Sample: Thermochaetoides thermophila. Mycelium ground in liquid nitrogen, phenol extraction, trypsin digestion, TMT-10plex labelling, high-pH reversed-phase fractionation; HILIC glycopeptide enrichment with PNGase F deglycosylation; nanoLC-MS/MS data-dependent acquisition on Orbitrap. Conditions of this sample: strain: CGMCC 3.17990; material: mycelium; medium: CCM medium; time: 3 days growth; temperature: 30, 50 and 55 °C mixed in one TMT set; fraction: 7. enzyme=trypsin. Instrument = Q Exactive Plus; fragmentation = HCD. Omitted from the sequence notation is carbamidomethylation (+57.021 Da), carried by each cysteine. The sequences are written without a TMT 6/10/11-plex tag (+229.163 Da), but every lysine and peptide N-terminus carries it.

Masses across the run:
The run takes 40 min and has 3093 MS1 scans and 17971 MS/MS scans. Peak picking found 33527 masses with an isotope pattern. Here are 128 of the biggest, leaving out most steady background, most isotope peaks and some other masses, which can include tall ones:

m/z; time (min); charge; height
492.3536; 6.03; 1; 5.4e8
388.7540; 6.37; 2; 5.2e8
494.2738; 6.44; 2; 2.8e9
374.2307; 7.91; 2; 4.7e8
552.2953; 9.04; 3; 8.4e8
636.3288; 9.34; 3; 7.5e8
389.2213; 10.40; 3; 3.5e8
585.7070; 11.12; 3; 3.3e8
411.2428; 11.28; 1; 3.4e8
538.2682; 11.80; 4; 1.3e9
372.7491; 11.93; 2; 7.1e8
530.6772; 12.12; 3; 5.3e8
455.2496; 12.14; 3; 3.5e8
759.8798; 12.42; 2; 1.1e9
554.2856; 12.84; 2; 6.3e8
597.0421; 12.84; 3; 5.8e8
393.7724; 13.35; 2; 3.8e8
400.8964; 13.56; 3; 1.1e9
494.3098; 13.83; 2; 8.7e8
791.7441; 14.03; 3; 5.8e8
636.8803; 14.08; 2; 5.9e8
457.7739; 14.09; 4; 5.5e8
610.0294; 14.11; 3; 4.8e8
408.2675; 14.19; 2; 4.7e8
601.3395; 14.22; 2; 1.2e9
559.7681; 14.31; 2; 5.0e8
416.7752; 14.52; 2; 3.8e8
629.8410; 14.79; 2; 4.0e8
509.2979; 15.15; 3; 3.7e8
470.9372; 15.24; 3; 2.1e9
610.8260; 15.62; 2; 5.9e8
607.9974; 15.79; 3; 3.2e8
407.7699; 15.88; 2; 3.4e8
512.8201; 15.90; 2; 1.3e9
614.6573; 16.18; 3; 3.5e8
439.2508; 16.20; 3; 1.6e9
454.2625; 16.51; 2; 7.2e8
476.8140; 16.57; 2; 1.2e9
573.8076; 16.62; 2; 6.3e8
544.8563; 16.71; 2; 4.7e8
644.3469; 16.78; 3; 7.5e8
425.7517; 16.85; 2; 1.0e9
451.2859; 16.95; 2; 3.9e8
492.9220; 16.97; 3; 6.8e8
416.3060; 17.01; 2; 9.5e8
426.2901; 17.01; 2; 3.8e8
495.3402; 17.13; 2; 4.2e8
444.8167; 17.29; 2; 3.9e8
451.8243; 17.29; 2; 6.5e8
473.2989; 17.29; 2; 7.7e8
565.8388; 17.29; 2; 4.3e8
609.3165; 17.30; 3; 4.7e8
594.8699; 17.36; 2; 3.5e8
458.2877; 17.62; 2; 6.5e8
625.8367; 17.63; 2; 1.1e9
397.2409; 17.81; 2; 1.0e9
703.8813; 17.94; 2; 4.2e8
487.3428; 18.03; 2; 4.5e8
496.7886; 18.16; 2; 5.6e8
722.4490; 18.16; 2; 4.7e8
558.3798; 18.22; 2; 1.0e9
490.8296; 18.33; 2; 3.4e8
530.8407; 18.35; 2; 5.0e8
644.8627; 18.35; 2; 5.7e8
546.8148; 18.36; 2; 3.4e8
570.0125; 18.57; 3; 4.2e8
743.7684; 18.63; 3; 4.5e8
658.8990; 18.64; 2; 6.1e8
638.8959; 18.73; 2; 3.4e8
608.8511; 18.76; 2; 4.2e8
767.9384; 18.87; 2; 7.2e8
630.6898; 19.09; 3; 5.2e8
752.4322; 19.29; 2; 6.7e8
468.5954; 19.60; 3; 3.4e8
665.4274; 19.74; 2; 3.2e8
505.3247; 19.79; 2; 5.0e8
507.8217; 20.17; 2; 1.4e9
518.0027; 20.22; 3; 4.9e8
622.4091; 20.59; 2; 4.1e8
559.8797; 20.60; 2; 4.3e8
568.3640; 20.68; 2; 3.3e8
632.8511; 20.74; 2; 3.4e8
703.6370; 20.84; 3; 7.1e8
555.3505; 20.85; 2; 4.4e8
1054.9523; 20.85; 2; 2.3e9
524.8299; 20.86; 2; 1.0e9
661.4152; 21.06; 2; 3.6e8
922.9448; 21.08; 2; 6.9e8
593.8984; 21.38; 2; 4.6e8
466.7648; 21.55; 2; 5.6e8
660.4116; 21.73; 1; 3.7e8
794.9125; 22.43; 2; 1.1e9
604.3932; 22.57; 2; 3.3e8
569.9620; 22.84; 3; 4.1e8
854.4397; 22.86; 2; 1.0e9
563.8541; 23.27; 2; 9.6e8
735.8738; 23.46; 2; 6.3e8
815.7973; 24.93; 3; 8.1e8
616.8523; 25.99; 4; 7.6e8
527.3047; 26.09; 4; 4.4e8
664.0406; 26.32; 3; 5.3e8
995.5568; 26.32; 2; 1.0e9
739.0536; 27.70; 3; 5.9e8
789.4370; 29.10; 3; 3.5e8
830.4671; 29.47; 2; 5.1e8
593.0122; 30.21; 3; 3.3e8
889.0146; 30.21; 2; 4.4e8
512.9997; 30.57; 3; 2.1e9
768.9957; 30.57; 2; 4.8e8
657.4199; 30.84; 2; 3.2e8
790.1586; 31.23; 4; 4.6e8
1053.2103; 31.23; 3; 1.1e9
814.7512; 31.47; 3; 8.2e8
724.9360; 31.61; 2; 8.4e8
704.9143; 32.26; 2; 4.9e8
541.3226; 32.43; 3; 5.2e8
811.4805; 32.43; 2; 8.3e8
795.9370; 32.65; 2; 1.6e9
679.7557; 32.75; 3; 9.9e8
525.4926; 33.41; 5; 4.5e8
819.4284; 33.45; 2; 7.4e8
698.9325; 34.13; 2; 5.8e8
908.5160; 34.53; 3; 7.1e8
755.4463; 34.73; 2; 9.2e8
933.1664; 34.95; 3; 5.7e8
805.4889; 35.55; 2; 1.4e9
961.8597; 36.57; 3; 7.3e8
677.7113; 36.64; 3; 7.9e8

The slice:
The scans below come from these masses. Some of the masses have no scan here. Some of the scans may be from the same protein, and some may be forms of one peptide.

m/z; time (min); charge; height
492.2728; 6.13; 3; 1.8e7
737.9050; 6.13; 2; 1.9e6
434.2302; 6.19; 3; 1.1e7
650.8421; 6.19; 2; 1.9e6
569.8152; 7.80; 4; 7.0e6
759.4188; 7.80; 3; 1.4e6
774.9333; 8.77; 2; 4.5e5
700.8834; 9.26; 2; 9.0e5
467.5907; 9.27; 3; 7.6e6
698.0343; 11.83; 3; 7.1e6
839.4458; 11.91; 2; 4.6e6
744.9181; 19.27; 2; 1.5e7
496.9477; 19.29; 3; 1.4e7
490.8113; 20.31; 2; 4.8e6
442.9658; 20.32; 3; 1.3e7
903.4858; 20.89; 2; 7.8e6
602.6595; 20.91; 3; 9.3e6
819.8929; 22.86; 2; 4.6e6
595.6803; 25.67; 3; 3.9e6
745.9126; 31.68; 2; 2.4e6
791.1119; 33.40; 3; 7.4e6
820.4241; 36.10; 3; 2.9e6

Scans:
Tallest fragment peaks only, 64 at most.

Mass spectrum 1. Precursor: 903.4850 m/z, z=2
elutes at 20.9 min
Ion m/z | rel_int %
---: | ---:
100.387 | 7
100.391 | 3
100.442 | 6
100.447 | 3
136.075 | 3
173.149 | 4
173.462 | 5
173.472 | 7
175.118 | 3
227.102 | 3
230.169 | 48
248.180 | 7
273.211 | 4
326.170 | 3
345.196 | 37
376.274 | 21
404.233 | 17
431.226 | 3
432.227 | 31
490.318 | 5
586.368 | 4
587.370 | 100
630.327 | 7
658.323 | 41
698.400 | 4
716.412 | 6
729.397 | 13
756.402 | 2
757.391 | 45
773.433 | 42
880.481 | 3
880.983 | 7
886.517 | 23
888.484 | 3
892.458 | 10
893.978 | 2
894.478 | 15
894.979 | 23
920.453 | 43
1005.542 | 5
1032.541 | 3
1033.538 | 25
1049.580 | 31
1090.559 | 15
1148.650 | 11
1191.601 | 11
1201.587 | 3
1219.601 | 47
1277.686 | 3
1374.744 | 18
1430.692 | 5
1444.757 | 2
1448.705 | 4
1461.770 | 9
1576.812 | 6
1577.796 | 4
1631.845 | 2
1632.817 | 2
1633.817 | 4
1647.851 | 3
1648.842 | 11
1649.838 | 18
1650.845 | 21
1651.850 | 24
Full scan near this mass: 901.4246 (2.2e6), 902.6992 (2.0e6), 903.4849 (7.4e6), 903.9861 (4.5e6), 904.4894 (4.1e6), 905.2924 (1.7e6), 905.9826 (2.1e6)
Peak assignments:
* 376.274 = y1
* 490.318 = y2
* 587.370 = y3
* 716.412 = y4
* 773.433 = y5
* 886.517 = y6
* 1049.580 = y7
* 1148.650 = y8
* 1277.686 = y9
* 1374.744 = y10
* 1461.770 = y11
* 345.196 = b1
* 432.227 = b2
* 658.323 = b4
* 757.391 = b5
* 920.453 = b6
* 1033.538 = b7
* 1090.559 = b8
* 1219.601 = b9
* 1430.692 = b11
* 698.400 = y4-H2O
* 756.402 = y5-NH3
* 1444.757 = y11-NH3
* 1201.587 = b9-H2O
* 404.233 = a2
* 630.327 = a4
* 729.397 = a5
* 892.458 = a6
* 1005.542 = a7
* 1191.601 = a9
* 894.478 = p-H2O++
* 894.979 = p-NH3++
* 227.102 = PE internal
* 326.170 = PEV internal
* 136.075 = imm Y
* 230.169 = whole tag
Top hit: DSPEVYLGEPNK (almost certain)
Source protein: NADPH--cytochrome P450 reductase (cprA, G0S5R5, Chaetomium thermophilum)

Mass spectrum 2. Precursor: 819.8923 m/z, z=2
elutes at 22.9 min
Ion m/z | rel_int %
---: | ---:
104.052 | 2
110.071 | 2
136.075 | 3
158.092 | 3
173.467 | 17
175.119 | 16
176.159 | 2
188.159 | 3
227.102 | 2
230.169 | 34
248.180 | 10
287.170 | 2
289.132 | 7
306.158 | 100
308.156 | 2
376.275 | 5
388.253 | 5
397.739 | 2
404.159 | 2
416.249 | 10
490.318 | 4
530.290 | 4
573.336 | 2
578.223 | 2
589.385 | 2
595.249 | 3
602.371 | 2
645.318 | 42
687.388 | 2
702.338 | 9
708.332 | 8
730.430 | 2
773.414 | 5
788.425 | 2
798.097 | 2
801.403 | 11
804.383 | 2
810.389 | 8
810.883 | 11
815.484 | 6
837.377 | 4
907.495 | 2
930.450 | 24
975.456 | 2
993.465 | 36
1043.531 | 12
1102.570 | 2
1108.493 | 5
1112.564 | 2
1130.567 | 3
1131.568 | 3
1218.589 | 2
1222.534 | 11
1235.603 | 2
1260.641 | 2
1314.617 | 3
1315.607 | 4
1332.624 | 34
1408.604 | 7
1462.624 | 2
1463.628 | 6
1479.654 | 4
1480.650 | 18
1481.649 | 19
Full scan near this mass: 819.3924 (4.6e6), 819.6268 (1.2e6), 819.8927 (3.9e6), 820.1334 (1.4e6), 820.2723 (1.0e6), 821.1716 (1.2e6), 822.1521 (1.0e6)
Peak assignments:
* 175.119 = y1
* 306.158 = y2
* 595.249 = y5
* 708.332 = y6
* 837.377 = y7
* 993.465 = y9
* 1108.493 = y10
* 1222.534 = y11
* 416.249 = b1
* 530.290 = b2
* 645.318 = b3
* 702.338 = b4
* 801.403 = b5
* 930.450 = b6
* 1043.531 = b7
* 1130.567 = b8
* 1332.624 = b10
* 158.092 = y1-NH3
* 289.132 = y2-NH3
* 404.159 = y3-NH3
* 578.223 = y5-NH3
* 975.456 = y9-H2O
* 1112.564 = b8-H2O
* 1314.617 = b10-H2O
* 1315.607 = b10-NH3
* 388.253 = a1
* 773.414 = a5
* 1102.570 = a8
* 810.389 = p-H2O++
* 810.883 = p-NH3++
* 104.052 = imm M
* 230.169 = whole tag
* 1131.568 = b8 13C
Top hit: WNDGVEISSDMR isolated at M+1 (almost certain)
Source protein: cysteine--tRNA ligase (CTHT_0064250, G0SEM2, Chaetomium thermophilum)

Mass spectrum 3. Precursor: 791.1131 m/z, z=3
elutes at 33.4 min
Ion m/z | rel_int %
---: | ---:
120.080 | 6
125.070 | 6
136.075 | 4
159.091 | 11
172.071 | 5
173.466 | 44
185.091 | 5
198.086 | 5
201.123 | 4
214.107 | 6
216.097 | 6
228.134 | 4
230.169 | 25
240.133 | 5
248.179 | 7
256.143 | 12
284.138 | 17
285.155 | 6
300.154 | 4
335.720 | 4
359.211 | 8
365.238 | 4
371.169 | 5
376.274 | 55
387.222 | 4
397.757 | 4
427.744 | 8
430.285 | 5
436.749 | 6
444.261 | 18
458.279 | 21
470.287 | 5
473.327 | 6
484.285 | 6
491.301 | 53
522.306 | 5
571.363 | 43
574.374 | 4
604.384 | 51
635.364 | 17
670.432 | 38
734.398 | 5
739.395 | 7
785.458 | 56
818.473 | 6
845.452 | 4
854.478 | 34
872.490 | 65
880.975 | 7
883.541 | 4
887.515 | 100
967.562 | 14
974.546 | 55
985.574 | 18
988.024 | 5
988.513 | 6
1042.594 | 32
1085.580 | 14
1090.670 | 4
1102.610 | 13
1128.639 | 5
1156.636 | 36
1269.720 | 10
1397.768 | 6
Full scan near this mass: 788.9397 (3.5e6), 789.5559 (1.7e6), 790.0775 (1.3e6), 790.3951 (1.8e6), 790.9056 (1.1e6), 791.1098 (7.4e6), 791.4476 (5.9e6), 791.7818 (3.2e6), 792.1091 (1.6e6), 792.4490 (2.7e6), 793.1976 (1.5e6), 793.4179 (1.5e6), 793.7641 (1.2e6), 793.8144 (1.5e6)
Peak assignments:
* 376.274 = y1
* 491.301 = y2
* 604.384 = y3
* 887.515 = y5
* 444.261 = y5++
* 974.546 = y6
* 1102.610 = y7
* 359.211 = b1
* 458.279 = b2
* 571.363 = b3
* 670.432 = b4
* 785.458 = b5
* 872.490 = b6
* 985.574 = b7
* 1042.594 = b8
* 1156.636 = b9
* 1269.720 = b10
* 1397.768 = b11
* 387.222 = y4-NH3++
* 1085.580 = y7-NH3
* 854.478 = b6-H2O
* 967.562 = b7-H2O
* 430.285 = a2
* 1128.639 = a9
* 172.071 = GN internal
* 185.091 = SP internal
* 198.086 = QS-H2O internal
* 201.123 = SL internal
* 216.097 = QS internal
* 228.134 = NL internal
* 256.143 = PW-CO internal
* 284.138 = PW internal
* 285.155 = LGN internal
* 371.169 = SPW internal
* 159.091 = imm W
* 230.169 = whole tag
Top hit: EVIVDSLGNLQSPWLDK (almost certain)
Source protein: Uncharacterized protein (CTHT_0000880, G0RYX1, Chaetomium thermophilum)

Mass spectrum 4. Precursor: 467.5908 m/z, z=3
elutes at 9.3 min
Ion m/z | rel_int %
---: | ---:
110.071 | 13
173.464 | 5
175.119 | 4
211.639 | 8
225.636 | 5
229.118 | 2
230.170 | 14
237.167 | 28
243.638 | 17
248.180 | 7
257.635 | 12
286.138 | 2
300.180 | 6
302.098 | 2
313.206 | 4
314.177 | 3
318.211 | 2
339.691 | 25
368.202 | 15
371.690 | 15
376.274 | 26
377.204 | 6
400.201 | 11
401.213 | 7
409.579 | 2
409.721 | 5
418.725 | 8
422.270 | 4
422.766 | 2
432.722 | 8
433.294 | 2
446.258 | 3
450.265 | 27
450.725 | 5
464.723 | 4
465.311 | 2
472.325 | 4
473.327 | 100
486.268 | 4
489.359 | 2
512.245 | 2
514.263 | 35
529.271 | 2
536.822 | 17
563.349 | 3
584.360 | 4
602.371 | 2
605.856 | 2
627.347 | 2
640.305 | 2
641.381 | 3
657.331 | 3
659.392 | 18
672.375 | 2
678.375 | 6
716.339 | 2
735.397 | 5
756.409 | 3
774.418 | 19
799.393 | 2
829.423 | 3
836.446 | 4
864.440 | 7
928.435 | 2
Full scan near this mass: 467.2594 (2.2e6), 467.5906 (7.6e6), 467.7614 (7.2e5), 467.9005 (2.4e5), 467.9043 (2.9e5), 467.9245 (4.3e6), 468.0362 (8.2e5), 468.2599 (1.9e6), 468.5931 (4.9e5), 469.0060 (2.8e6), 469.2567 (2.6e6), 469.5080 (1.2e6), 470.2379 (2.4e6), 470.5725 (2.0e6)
Peak assignments:
* 376.274 = y1
* 473.327 = y2
* 237.167 = y2++
* 602.371 = y3
* 659.392 = y4
* 774.418 = y5
* 377.204 = b1
* 514.263 = b2
* 257.635 = b2++
* 627.347 = b3
* 314.177 = b3++
* 371.690 = b4++
* 799.393 = b5
* 400.201 = b5++
* 928.435 = b6
* 464.723 = b6++
* 584.360 = y3-H2O
* 641.381 = y4-H2O
* 756.409 = y5-H2O
* 450.265 = b2-CH4SO
* 563.349 = b3-CH4SO
* 678.375 = b4-CH4SO
* 735.397 = b5-CH4SO
* 864.440 = b6-CH4SO
* 486.268 = a2
* 446.258 = p-CH4SO+++
* 229.118 = LD internal
* 286.138 = LDG internal
* 302.098 = DGE internal
* 110.071 = imm H
* 230.170 = whole tag
Top hit: M[Oxidation]HLDGEPK (almost certain)
Source protein: NADPH--cytochrome P450 reductase (cprA, G0S5R5, Chaetomium thermophilum)

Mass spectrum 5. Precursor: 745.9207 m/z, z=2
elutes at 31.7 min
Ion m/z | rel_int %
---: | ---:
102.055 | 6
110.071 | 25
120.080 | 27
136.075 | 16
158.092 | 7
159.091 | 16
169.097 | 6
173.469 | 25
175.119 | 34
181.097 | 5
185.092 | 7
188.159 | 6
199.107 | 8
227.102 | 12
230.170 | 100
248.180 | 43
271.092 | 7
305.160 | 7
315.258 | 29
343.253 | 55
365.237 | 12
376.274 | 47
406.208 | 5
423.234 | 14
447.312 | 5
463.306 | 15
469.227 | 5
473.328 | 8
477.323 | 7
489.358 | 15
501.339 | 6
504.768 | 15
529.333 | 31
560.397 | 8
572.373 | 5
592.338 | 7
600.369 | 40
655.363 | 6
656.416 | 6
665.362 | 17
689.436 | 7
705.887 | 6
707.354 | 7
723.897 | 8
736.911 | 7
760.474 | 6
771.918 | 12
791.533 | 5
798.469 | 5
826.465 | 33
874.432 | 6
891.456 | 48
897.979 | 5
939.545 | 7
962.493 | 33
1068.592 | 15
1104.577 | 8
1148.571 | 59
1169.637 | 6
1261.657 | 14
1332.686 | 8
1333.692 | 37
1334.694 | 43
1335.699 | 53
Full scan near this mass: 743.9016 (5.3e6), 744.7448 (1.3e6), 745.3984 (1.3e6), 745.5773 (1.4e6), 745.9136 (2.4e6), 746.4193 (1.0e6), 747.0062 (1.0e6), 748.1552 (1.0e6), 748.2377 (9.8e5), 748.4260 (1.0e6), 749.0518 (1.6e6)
Peak assignments:
* 175.119 = y1
* 423.234 = y3
* 665.362 = y5
* 891.456 = y7
* 962.493 = y8
* 1148.571 = y9
* 343.253 = b1
* 529.333 = b2
* 600.369 = b3
* 826.465 = b5
* 939.545 = b6
* 1068.592 = b7
* 1169.637 = b8
* 158.092 = y1-NH3
* 305.160 = y2-NH3
* 406.208 = y3-NH3
* 874.432 = y7-NH3
* 315.258 = a1
* 501.339 = a2
* 572.373 = a3
* 798.469 = a5
* 736.911 = p-H2O++
* 169.097 = AP internal
* 199.107 = PE-CO internal
* 227.102 = PE internal
* 469.227 = PEIE internal
* 102.055 = imm E
* 120.080 = imm F
* 159.091 = imm W
* 230.170 = whole tag
Top hit: LWAPEIETFR (highly likely)
Source protein: Dynein heavy chain, cytoplasmic (CTHT_0038920, G0S3U5, Chaetomium thermophilum)

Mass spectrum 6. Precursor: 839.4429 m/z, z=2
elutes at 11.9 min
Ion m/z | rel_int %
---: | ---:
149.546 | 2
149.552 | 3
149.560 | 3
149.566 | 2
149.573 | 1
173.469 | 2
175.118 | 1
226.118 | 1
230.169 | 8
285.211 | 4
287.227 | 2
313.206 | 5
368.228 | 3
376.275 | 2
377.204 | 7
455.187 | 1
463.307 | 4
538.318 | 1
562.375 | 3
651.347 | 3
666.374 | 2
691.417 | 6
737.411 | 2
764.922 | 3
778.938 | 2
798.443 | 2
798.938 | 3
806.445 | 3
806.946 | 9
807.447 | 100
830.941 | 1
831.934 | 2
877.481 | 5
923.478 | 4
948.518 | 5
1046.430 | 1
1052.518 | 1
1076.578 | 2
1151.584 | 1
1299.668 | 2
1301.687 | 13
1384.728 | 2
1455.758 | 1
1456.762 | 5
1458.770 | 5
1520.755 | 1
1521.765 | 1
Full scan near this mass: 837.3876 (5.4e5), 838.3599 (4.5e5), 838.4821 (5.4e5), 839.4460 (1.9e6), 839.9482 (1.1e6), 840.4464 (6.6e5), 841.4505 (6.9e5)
Peak assignments:
* 376.275 = y1
* 463.307 = y2
* 562.375 = y3
* 691.417 = y4
* 806.445 = y5
* 877.481 = y6
* 948.518 = y7
* 1076.578 = y8
* 1301.687 = y10
* 651.347 = y10++
* 377.204 = b1
* 538.318 = b3-CH4SO
* 666.374 = b4-CH4SO
* 737.411 = b5-CH4SO
* 923.478 = b7-CH4SO
* 1052.518 = b8-CH4SO
* 1151.584 = b9-CH4SO
* 807.447 = p-CH4SO++
* 230.169 = whole tag
Top hit: M[Oxidation]PQQAADEVSK (almost certain)
Source protein: Uncharacterized protein (CTHT_0000880, G0RYX1, Chaetomium thermophilum)

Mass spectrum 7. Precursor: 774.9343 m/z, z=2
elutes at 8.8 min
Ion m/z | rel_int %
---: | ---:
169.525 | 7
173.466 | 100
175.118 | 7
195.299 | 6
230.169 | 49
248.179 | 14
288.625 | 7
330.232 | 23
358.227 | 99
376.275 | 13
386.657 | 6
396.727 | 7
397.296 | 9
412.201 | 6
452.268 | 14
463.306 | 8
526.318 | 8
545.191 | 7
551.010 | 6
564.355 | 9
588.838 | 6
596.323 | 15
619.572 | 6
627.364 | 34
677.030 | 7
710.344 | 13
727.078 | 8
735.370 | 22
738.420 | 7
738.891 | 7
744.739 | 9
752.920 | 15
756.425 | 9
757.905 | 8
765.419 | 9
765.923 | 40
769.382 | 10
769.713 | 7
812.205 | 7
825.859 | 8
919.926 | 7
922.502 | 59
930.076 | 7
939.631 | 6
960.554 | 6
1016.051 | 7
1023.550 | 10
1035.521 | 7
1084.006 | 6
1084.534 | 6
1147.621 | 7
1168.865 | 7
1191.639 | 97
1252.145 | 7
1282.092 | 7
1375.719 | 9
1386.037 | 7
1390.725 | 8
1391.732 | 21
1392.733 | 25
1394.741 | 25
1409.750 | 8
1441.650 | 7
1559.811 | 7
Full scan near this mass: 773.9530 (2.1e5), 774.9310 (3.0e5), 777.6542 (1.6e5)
Peak assignments:
* 376.275 = y1
* 463.306 = y2
* 564.355 = y3
* 738.420 = y5
* 922.502 = y7
* 1023.550 = y8
* 1191.639 = y10
* 596.323 = y10++
* 358.227 = b1
* 526.318 = b3
* 627.364 = b4
* 330.232 = a1
* 765.923 = p-H2O++
* 230.169 = whole tag
Top hit: QPATPSSSTSK (almost certain)
Source protein: Uncharacterized protein (CTHT_0026050, G0S6A4, Chaetomium thermophilum)

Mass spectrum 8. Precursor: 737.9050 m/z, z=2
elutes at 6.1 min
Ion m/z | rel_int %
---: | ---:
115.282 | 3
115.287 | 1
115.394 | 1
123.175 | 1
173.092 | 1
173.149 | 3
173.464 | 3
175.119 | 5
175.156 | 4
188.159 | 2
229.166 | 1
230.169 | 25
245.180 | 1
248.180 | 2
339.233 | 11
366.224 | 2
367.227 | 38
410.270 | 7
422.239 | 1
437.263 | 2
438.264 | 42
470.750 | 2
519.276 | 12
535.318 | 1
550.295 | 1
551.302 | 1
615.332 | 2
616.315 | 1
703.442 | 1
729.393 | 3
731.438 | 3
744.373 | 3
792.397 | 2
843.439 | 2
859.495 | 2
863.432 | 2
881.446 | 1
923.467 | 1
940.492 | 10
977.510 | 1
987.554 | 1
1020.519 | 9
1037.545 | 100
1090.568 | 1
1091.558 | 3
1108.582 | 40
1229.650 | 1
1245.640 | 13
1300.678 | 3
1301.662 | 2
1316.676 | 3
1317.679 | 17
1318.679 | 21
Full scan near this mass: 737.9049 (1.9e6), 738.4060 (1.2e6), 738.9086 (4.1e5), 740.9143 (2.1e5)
Peak assignments:
* 175.119 = y1
* 616.315 = y5
* 744.373 = y6
* 843.439 = y7
* 940.492 = y8
* 470.750 = y8++
* 1037.545 = y9
* 519.276 = y9++
* 1108.582 = y10
* 367.227 = b1
* 438.264 = b2
* 535.318 = b3
* 731.438 = b5
* 366.224 = b5++
* 859.495 = b6
* 987.554 = b7
* 551.302 = b8++
* 1229.650 = b9
* 615.332 = b9++
* 923.467 = y8-NH3
* 1020.519 = y9-NH3
* 1091.558 = y10-NH3
* 339.233 = a1
* 410.270 = a2
* 703.442 = a5
* 729.393 = p-NH3++
* 422.239 = PPVQ internal
* 550.295 = PPVQQ internal
* 230.169 = whole tag
Top hit: HAPPVQQNQAR (almost certain)
Source protein: Uncharacterized protein (CTHT_0000880, G0RYX1, Chaetomium thermophilum)

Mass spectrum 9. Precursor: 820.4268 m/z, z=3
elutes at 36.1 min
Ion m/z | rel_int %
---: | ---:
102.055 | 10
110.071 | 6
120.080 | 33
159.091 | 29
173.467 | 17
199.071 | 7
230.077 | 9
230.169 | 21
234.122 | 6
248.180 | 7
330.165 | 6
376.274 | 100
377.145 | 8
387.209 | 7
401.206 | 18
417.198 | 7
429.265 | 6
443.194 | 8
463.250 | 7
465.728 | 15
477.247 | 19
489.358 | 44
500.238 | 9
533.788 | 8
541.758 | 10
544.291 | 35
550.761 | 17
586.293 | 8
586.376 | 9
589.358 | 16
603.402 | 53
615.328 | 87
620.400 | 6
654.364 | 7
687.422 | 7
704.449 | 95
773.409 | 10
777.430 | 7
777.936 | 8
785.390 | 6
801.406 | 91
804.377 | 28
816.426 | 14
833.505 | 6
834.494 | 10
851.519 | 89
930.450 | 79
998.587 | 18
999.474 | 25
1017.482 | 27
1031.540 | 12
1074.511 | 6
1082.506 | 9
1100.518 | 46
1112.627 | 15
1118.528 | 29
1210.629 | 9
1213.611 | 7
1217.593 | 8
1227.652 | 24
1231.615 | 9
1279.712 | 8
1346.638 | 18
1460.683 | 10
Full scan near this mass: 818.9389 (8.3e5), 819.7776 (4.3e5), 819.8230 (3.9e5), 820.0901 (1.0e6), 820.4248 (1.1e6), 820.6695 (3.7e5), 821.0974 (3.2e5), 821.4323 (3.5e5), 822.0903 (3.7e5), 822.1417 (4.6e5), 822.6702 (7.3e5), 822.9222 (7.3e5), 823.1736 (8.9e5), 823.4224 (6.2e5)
Peak assignments:
* 376.274 = y1
* 489.358 = y2
* 603.402 = y3
* 704.449 = y4
* 851.519 = y5
* 998.587 = y6
* 1112.627 = y7
* 1227.652 = y8
* 429.265 = b2
* 544.291 = b3
* 615.328 = b4
* 801.406 = b5
* 930.450 = b6
* 1017.482 = b7
* 1118.528 = b8
* 1231.615 = b9
* 1346.638 = b10
* 1460.683 = b11
* 586.376 = y3-NH3
* 687.422 = y4-NH3
* 833.505 = y5-H2O
* 834.494 = y5-NH3
* 1210.629 = y8-NH3
* 999.474 = b7-H2O
* 1100.518 = b8-H2O
* 1213.611 = b9-H2O
* 773.409 = a5
* 230.077 = DN internal
* 330.165 = TID internal
* 377.145 = DNF internal
* 417.198 = STID internal
* 102.055 = imm E
* 120.080 = imm F
* 159.091 = imm W
* 230.169 = whole tag
Top hit: QADAWESTIDNFFTNIK isolated at M+1 (almost certain)
Source protein: cysteine--tRNA ligase (CTHT_0064250, G0SEM2, Chaetomium thermophilum)

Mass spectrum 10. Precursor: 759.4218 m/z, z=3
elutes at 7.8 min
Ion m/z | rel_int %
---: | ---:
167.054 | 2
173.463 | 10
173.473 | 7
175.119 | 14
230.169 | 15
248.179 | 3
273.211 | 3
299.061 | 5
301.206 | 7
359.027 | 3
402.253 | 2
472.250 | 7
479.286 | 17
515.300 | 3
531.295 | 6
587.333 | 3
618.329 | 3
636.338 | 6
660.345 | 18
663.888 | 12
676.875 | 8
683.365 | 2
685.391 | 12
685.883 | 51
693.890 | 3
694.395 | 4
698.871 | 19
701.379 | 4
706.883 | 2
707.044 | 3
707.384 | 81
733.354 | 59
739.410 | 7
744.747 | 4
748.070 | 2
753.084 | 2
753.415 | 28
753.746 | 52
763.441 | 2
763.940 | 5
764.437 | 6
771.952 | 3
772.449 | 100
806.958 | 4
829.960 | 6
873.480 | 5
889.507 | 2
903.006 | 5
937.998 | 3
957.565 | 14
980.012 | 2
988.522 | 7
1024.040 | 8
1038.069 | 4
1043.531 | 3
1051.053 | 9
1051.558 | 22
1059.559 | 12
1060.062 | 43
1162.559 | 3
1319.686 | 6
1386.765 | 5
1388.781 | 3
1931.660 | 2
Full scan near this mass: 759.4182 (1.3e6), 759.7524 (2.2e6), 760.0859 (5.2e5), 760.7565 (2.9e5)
Peak assignments:
* 175.119 = y1
* 472.250 = y4
* 957.565 = y6
* 479.286 = y6++
* 772.449 = y10++
* 829.960 = y11++
* 873.480 = y12++
* 937.998 = y13++
* 988.522 = y14++
* 301.206 = b1
* 402.253 = b2
* 531.295 = b3
* 618.329 = b4
* 733.354 = b5
* 1319.686 = b9
* 660.345 = b9++
* 903.006 = b11++
* 1051.558 = b14++
* 763.441 = y10-H2O++
* 763.940 = y10-NH3++
* 980.012 = y14-NH3++
* 273.211 = a1
* 753.415 = p-H2O+++
* 753.746 = p-NH3+++
* 587.333 = N[Deamidated]GGK internal
* 230.169 = whole tag
* 764.437 = y10-NH3++ 13C
Top hit: ATESN[Deamidated]GGKDQKPAER (almost certain)
Source protein: Uncharacterized protein (CTHT_0055160, G0SBX7, Chaetomium thermophilum)

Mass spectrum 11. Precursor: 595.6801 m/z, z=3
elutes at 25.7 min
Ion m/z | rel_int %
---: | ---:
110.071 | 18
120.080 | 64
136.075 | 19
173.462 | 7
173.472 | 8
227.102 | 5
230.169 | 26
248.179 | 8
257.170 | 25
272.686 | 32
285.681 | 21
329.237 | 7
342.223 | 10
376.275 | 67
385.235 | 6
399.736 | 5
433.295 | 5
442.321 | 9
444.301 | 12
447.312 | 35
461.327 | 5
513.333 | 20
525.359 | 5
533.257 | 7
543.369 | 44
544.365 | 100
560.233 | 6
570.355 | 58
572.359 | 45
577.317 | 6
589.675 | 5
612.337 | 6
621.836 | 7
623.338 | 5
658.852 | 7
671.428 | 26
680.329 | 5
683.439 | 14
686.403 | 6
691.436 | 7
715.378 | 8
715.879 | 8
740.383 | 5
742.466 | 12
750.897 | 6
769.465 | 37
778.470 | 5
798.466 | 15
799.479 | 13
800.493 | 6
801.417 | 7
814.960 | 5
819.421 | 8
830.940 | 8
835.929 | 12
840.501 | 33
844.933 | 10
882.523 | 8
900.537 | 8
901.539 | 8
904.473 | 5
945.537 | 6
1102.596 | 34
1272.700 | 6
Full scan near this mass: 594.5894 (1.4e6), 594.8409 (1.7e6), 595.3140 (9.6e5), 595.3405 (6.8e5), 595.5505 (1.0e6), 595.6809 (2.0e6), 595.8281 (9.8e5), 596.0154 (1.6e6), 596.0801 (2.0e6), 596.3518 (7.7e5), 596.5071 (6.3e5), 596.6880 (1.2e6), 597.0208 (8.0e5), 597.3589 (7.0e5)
Peak assignments:
* 376.275 = y1
* 513.333 = y2
* 257.170 = y2++
* 570.355 = y3
* 285.681 = y3++
* 683.439 = y4
* 342.223 = y4++
* 798.466 = y5
* 399.736 = y5++
* 945.537 = y6
* 621.836 = y9++
* 329.237 = b1
* 442.321 = b2
* 543.369 = b3
* 769.465 = b5
* 840.501 = b6
* 1102.596 = b8
* 1272.700 = b10
* 525.359 = b3-H2O
* 589.675 = p-H2O+++
* 227.102 = PE internal
* 560.233 = PEAFD internal
* 110.071 = imm H
* 120.080 = imm F
* 230.169 = whole tag
Top hit: VLTPEAFDIGHK (almost certain)
Source protein: Dynein heavy chain, cytoplasmic (CTHT_0038920, G0S3U5, Chaetomium thermophilum)

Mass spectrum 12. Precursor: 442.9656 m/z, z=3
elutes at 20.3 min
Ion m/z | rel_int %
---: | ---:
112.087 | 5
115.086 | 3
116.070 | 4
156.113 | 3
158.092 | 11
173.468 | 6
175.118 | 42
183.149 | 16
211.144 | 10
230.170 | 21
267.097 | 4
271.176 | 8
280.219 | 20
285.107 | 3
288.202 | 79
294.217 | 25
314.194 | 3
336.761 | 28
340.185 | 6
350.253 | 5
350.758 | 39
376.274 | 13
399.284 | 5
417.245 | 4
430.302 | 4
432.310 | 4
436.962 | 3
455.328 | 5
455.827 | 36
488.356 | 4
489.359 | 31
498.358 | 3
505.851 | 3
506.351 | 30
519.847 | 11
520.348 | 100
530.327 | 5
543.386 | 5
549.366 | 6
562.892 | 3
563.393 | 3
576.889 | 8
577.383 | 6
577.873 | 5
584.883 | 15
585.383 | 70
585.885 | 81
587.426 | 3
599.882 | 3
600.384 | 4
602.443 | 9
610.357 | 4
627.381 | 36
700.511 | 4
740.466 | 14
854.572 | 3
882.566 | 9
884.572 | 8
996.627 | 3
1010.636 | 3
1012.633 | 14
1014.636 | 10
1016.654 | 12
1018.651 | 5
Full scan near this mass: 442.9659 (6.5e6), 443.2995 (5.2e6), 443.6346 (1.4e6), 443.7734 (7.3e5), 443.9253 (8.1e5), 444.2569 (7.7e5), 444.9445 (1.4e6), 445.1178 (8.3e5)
Peak assignments:
* 175.118 = y1
* 288.202 = y2
* 417.245 = y3
* 530.327 = y4
* 627.381 = y5
* 314.194 = y5++
* 740.466 = y6
* 587.426 = b1
* 294.217 = b1++
* 700.511 = b2
* 350.758 = b2++
* 399.284 = b3++
* 455.827 = b4++
* 520.348 = b5++
* 576.889 = b6++
* 158.092 = y1-NH3
* 271.176 = y2-NH3
* 610.357 = y5-NH3
* 436.962 = p-H2O+++
* 183.149 = LP-CO internal
* 211.144 = LP internal
* 340.185 = PLE internal
* 112.087 = imm R-NH3
* 230.170 = whole tag
Top hit: KLPLELR (highly likely); else KLPIELR (less likely)
Source protein: Uncharacterized protein (CTHT_0000880, G0RYX1, Chaetomium thermophilum)

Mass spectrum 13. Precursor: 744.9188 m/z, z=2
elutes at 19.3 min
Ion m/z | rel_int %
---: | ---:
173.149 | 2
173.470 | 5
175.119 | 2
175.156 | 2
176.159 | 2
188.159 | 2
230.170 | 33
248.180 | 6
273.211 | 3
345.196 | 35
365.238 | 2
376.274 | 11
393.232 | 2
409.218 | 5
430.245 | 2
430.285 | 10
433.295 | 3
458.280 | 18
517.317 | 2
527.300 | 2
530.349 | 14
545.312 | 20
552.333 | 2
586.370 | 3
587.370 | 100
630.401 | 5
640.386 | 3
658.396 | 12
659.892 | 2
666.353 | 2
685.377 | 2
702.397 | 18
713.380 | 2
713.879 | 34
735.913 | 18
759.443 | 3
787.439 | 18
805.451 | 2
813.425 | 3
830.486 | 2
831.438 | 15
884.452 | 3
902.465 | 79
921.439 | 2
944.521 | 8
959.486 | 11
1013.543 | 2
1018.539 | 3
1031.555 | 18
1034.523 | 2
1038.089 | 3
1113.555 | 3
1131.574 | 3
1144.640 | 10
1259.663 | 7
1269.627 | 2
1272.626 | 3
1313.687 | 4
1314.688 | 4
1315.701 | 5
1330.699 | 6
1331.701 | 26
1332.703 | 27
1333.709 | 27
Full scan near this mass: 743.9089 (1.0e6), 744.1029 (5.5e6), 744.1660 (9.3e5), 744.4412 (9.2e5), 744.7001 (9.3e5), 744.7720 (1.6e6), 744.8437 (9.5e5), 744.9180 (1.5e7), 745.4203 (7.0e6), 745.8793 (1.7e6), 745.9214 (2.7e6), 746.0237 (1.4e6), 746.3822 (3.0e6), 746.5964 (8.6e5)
Peak assignments:
* 376.274 = y1
* 433.295 = y2
* 530.349 = y3
* 587.370 = y4
* 702.397 = y5
* 831.438 = y6
* 944.521 = y7
* 1031.555 = y8
* 1144.640 = y9
* 345.196 = b1
* 458.280 = b2
* 545.312 = b3
* 658.396 = b4
* 787.439 = b5
* 902.465 = b6
* 959.486 = b7
* 1113.555 = b9
* 813.425 = y6-H2O
* 1013.543 = y8-H2O
* 527.300 = b3-H2O
* 640.386 = b4-H2O
* 884.452 = b6-H2O
* 430.285 = a2
* 517.317 = a3
* 630.401 = a4
* 759.443 = a5
* 735.913 = p-H2O++
* 230.170 = whole tag
Top hit: DISLEDGPGK (almost certain)
Source protein: cysteine--tRNA ligase (CTHT_0064250, G0SEM2, Chaetomium thermophilum)

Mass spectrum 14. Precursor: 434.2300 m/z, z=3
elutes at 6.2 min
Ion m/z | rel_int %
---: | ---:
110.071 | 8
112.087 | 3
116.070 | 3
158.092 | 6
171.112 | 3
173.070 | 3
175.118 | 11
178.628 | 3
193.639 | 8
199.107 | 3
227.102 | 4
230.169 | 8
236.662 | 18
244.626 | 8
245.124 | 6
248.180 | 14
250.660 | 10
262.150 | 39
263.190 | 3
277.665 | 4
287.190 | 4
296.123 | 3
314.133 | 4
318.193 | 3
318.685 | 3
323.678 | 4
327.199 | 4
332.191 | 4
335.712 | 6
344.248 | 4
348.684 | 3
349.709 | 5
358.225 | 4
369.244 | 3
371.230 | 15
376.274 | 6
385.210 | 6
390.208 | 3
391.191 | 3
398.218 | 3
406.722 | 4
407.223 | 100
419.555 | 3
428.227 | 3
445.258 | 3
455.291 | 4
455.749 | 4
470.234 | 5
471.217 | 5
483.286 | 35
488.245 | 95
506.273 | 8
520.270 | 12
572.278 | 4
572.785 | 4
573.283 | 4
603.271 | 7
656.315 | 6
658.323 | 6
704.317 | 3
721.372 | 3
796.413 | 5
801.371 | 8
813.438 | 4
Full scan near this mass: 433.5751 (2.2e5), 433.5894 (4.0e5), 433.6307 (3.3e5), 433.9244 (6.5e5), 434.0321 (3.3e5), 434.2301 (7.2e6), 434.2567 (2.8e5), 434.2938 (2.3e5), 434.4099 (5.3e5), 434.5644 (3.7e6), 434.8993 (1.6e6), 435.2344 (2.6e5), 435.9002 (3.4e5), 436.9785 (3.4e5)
Peak assignments:
* 175.118 = y1
* 262.150 = y2
* 391.191 = y3
* 488.245 = y4
* 244.626 = y4++
* 603.271 = y5
* 704.317 = y6
* 801.371 = y7
* 193.639 = b1++
* 250.660 = b2++
* 349.709 = b4++
* 813.438 = b5
* 407.223 = b5++
* 455.749 = b6++
* 520.270 = b7++
* 158.092 = y1-NH3
* 245.124 = y2-NH3
* 470.234 = y4-H2O
* 471.217 = y4-NH3
* 483.286 = b2-NH3
* 796.413 = b5-NH3
* 398.218 = b5-H2O++
* 428.227 = p-H2O+++
* 171.112 = PT-CO internal
* 199.107 = PT internal
* 227.102 = PE internal
* 296.123 = PTD-H2O internal
* 314.133 = PTD internal
* 112.087 = imm R-NH3
* 230.169 = whole tag
Top hit: RNPTDPESR (almost certain)
Source protein: Uncharacterized protein (CTHT_0000880, G0RYX1, Chaetomium thermophilum)

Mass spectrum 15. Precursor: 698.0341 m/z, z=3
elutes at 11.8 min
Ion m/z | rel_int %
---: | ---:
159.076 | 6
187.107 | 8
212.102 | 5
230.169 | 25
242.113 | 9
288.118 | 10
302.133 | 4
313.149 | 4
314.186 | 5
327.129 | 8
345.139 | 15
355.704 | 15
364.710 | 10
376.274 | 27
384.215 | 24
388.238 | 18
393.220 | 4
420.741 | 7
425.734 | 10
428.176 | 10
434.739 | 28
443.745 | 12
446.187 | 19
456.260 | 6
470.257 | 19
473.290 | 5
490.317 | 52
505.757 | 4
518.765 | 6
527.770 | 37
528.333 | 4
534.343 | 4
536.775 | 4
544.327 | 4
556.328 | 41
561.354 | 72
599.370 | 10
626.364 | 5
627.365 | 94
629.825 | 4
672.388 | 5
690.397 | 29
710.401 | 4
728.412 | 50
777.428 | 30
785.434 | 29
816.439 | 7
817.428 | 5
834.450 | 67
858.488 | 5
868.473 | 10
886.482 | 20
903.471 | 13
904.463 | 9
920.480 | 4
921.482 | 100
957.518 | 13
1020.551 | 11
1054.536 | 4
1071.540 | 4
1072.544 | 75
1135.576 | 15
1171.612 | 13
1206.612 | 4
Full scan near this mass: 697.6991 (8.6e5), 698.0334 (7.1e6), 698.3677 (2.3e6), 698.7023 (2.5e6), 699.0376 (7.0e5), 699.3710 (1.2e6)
Peak assignments:
* 376.274 = y1
* 490.317 = y2
* 561.354 = y3
* 690.397 = y4
* 777.428 = y5
* 834.450 = y6
* 921.482 = y7
* 1020.551 = y8
* 1135.576 = y9
* 1206.612 = y10
* 388.238 = b2
* 556.328 = b4
* 627.365 = b5
* 728.412 = b6
* 785.434 = b7
* 886.482 = b8
* 957.518 = b9
* 1072.544 = b10
* 1171.612 = b11
* 473.290 = y2-NH3
* 544.327 = y3-NH3
* 672.388 = y4-H2O
* 816.439 = y6-H2O
* 817.428 = y6-NH3
* 904.463 = y7-NH3
* 710.401 = b6-H2O
* 868.473 = b8-H2O
* 1054.536 = b10-H2O
* 528.333 = a4
* 599.370 = a5
* 858.488 = a8
* 159.076 = TG internal
* 187.107 = VS internal
* 288.118 = TAD internal
* 302.133 = DVS internal
* 345.139 = GTAD internal
* 230.169 = whole tag
Top hit: GTPAATGTADVSGSEANK (almost certain)
Source protein: Uncharacterized protein (CTHT_0000880, G0RYX1, Chaetomium thermophilum)

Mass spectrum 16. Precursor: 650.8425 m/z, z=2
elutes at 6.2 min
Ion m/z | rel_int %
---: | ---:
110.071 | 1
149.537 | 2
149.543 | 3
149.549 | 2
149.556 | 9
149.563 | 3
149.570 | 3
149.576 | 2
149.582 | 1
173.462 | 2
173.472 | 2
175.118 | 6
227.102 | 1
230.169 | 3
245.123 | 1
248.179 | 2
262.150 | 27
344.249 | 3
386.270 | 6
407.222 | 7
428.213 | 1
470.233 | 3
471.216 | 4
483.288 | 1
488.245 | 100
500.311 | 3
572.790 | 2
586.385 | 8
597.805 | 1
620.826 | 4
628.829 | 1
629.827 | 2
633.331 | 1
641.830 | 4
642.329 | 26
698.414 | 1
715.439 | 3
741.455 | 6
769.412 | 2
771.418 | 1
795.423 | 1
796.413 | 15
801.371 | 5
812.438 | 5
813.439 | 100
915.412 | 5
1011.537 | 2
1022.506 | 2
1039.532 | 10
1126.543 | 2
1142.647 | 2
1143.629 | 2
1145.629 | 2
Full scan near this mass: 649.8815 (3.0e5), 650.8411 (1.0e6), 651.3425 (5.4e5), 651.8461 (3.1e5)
Same neutral mass as scan 14, in a different charge state and at about the same time. Shared peaks include scan 14's b5, b5++, y1, y2, y4 and y7.
Peak assignments:
* 175.118 = y1
* 262.150 = y2
* 488.245 = y4
* 801.371 = y7
* 915.412 = y8
* 386.270 = b1
* 500.311 = b2
* 698.414 = b4
* 813.439 = b5
* 407.222 = b5++
* 1039.532 = b7
* 245.123 = y2-NH3
* 470.233 = y4-H2O
* 471.216 = y4-NH3
* 483.288 = b2-NH3
* 795.423 = b5-H2O
* 796.413 = b5-NH3
* 1022.506 = b7-NH3
* 1011.537 = a7
* 641.830 = p-H2O++
* 642.329 = p-NH3++
* 227.102 = PE internal
* 230.169 = whole tag
Top hit: RNPTDPESR (almost certain)
Source protein: Uncharacterized protein (CTHT_0000880, G0RYX1, Chaetomium thermophilum)

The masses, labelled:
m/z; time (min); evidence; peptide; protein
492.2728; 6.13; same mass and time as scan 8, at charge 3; HAPPVQQNQAR; Uncharacterized protein (G0RYX1)
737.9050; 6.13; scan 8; HAPPVQQNQAR; Uncharacterized protein (G0RYX1)
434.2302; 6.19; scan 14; RNPTDPESR; Uncharacterized protein (G0RYX1)
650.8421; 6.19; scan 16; RNPTDPESR; Uncharacterized protein (G0RYX1)
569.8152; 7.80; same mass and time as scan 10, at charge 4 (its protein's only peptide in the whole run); ATESN[Deamidated]GGKDQKPAER; Uncharacterized protein (G0SBX7) (rests on one peptide)
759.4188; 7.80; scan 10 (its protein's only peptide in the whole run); ATESN[Deamidated]GGKDQKPAER; Uncharacterized protein (G0SBX7) (rests on one peptide)
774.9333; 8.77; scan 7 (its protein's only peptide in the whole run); QPATPSSSTSK; Uncharacterized protein (G0S6A4) (rests on one peptide)
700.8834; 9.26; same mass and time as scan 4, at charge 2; M[Oxidation]HLDGEPK; cprA
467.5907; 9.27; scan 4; M[Oxidation]HLDGEPK; cprA
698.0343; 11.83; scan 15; GTPAATGTADVSGSEANK; Uncharacterized protein (G0RYX1)
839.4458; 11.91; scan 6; M[Oxidation]PQQAADEVSK; Uncharacterized protein (G0RYX1)
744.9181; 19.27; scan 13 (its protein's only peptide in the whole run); DISLEDGPGK; cysteine--tRNA ligase (G0SEM2) (rests on one peptide)
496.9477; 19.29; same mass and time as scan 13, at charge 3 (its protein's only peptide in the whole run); DISLEDGPGK; cysteine--tRNA ligase (G0SEM2) (rests on one peptide)
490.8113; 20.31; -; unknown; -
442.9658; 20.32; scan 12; KLPLELR; Uncharacterized protein (G0RYX1)
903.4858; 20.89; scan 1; DSPEVYLGEPNK; cprA
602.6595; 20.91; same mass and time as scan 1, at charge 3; DSPEVYLGEPNK; cprA
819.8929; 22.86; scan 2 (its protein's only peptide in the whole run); WNDGVEISSDMR isolated at M+1; cysteine--tRNA ligase (G0SEM2) (rests on one peptide)
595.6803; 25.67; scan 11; VLTPEAFDIGHK; Dynein heavy chain, cytoplasmic (G0S3U5)
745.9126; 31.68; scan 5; LWAPEIETFR; Dynein heavy chain, cytoplasmic (G0S3U5)
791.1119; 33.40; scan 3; EVIVDSLGNLQSPWLDK; Uncharacterized protein (G0RYX1)
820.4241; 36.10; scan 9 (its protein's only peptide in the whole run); QADAWESTIDNFFTNIK isolated at M+1; cysteine--tRNA ligase (G0SEM2) (rests on one peptide)

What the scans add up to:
- Scans 1 and 4: 2 peptides of NADPH--cytochrome P450 reductase (cprA, G0S5R5, Chaetomium thermophilum). These scans cover residues 363-382 of its 806 residues.
- Scans 2, 9 and 13: 3 peptides of cysteine--tRNA ligase (CTHT_0064250, G0SEM2, Chaetomium thermophilum). These scans cover residues 541-552, 554-570 and 584-593 of its 907 residues.
- Scans 3, 6, 8, 12, 14, 15 and 16: 6 peptides of Uncharacterized protein (CTHT_0000880, G0RYX1, Chaetomium thermophilum). These scans cover residues 55-65, 180-197, 444-452, 474-480, 589-599 and 738-754 of its 887 residues.
- Scans 5 and 11: 2 peptides of Dynein heavy chain, cytoplasmic (CTHT_0038920, G0S3U5, Chaetomium thermophilum). These scans cover residues 1275-1284 and 4295-4306 of its 4413 residues.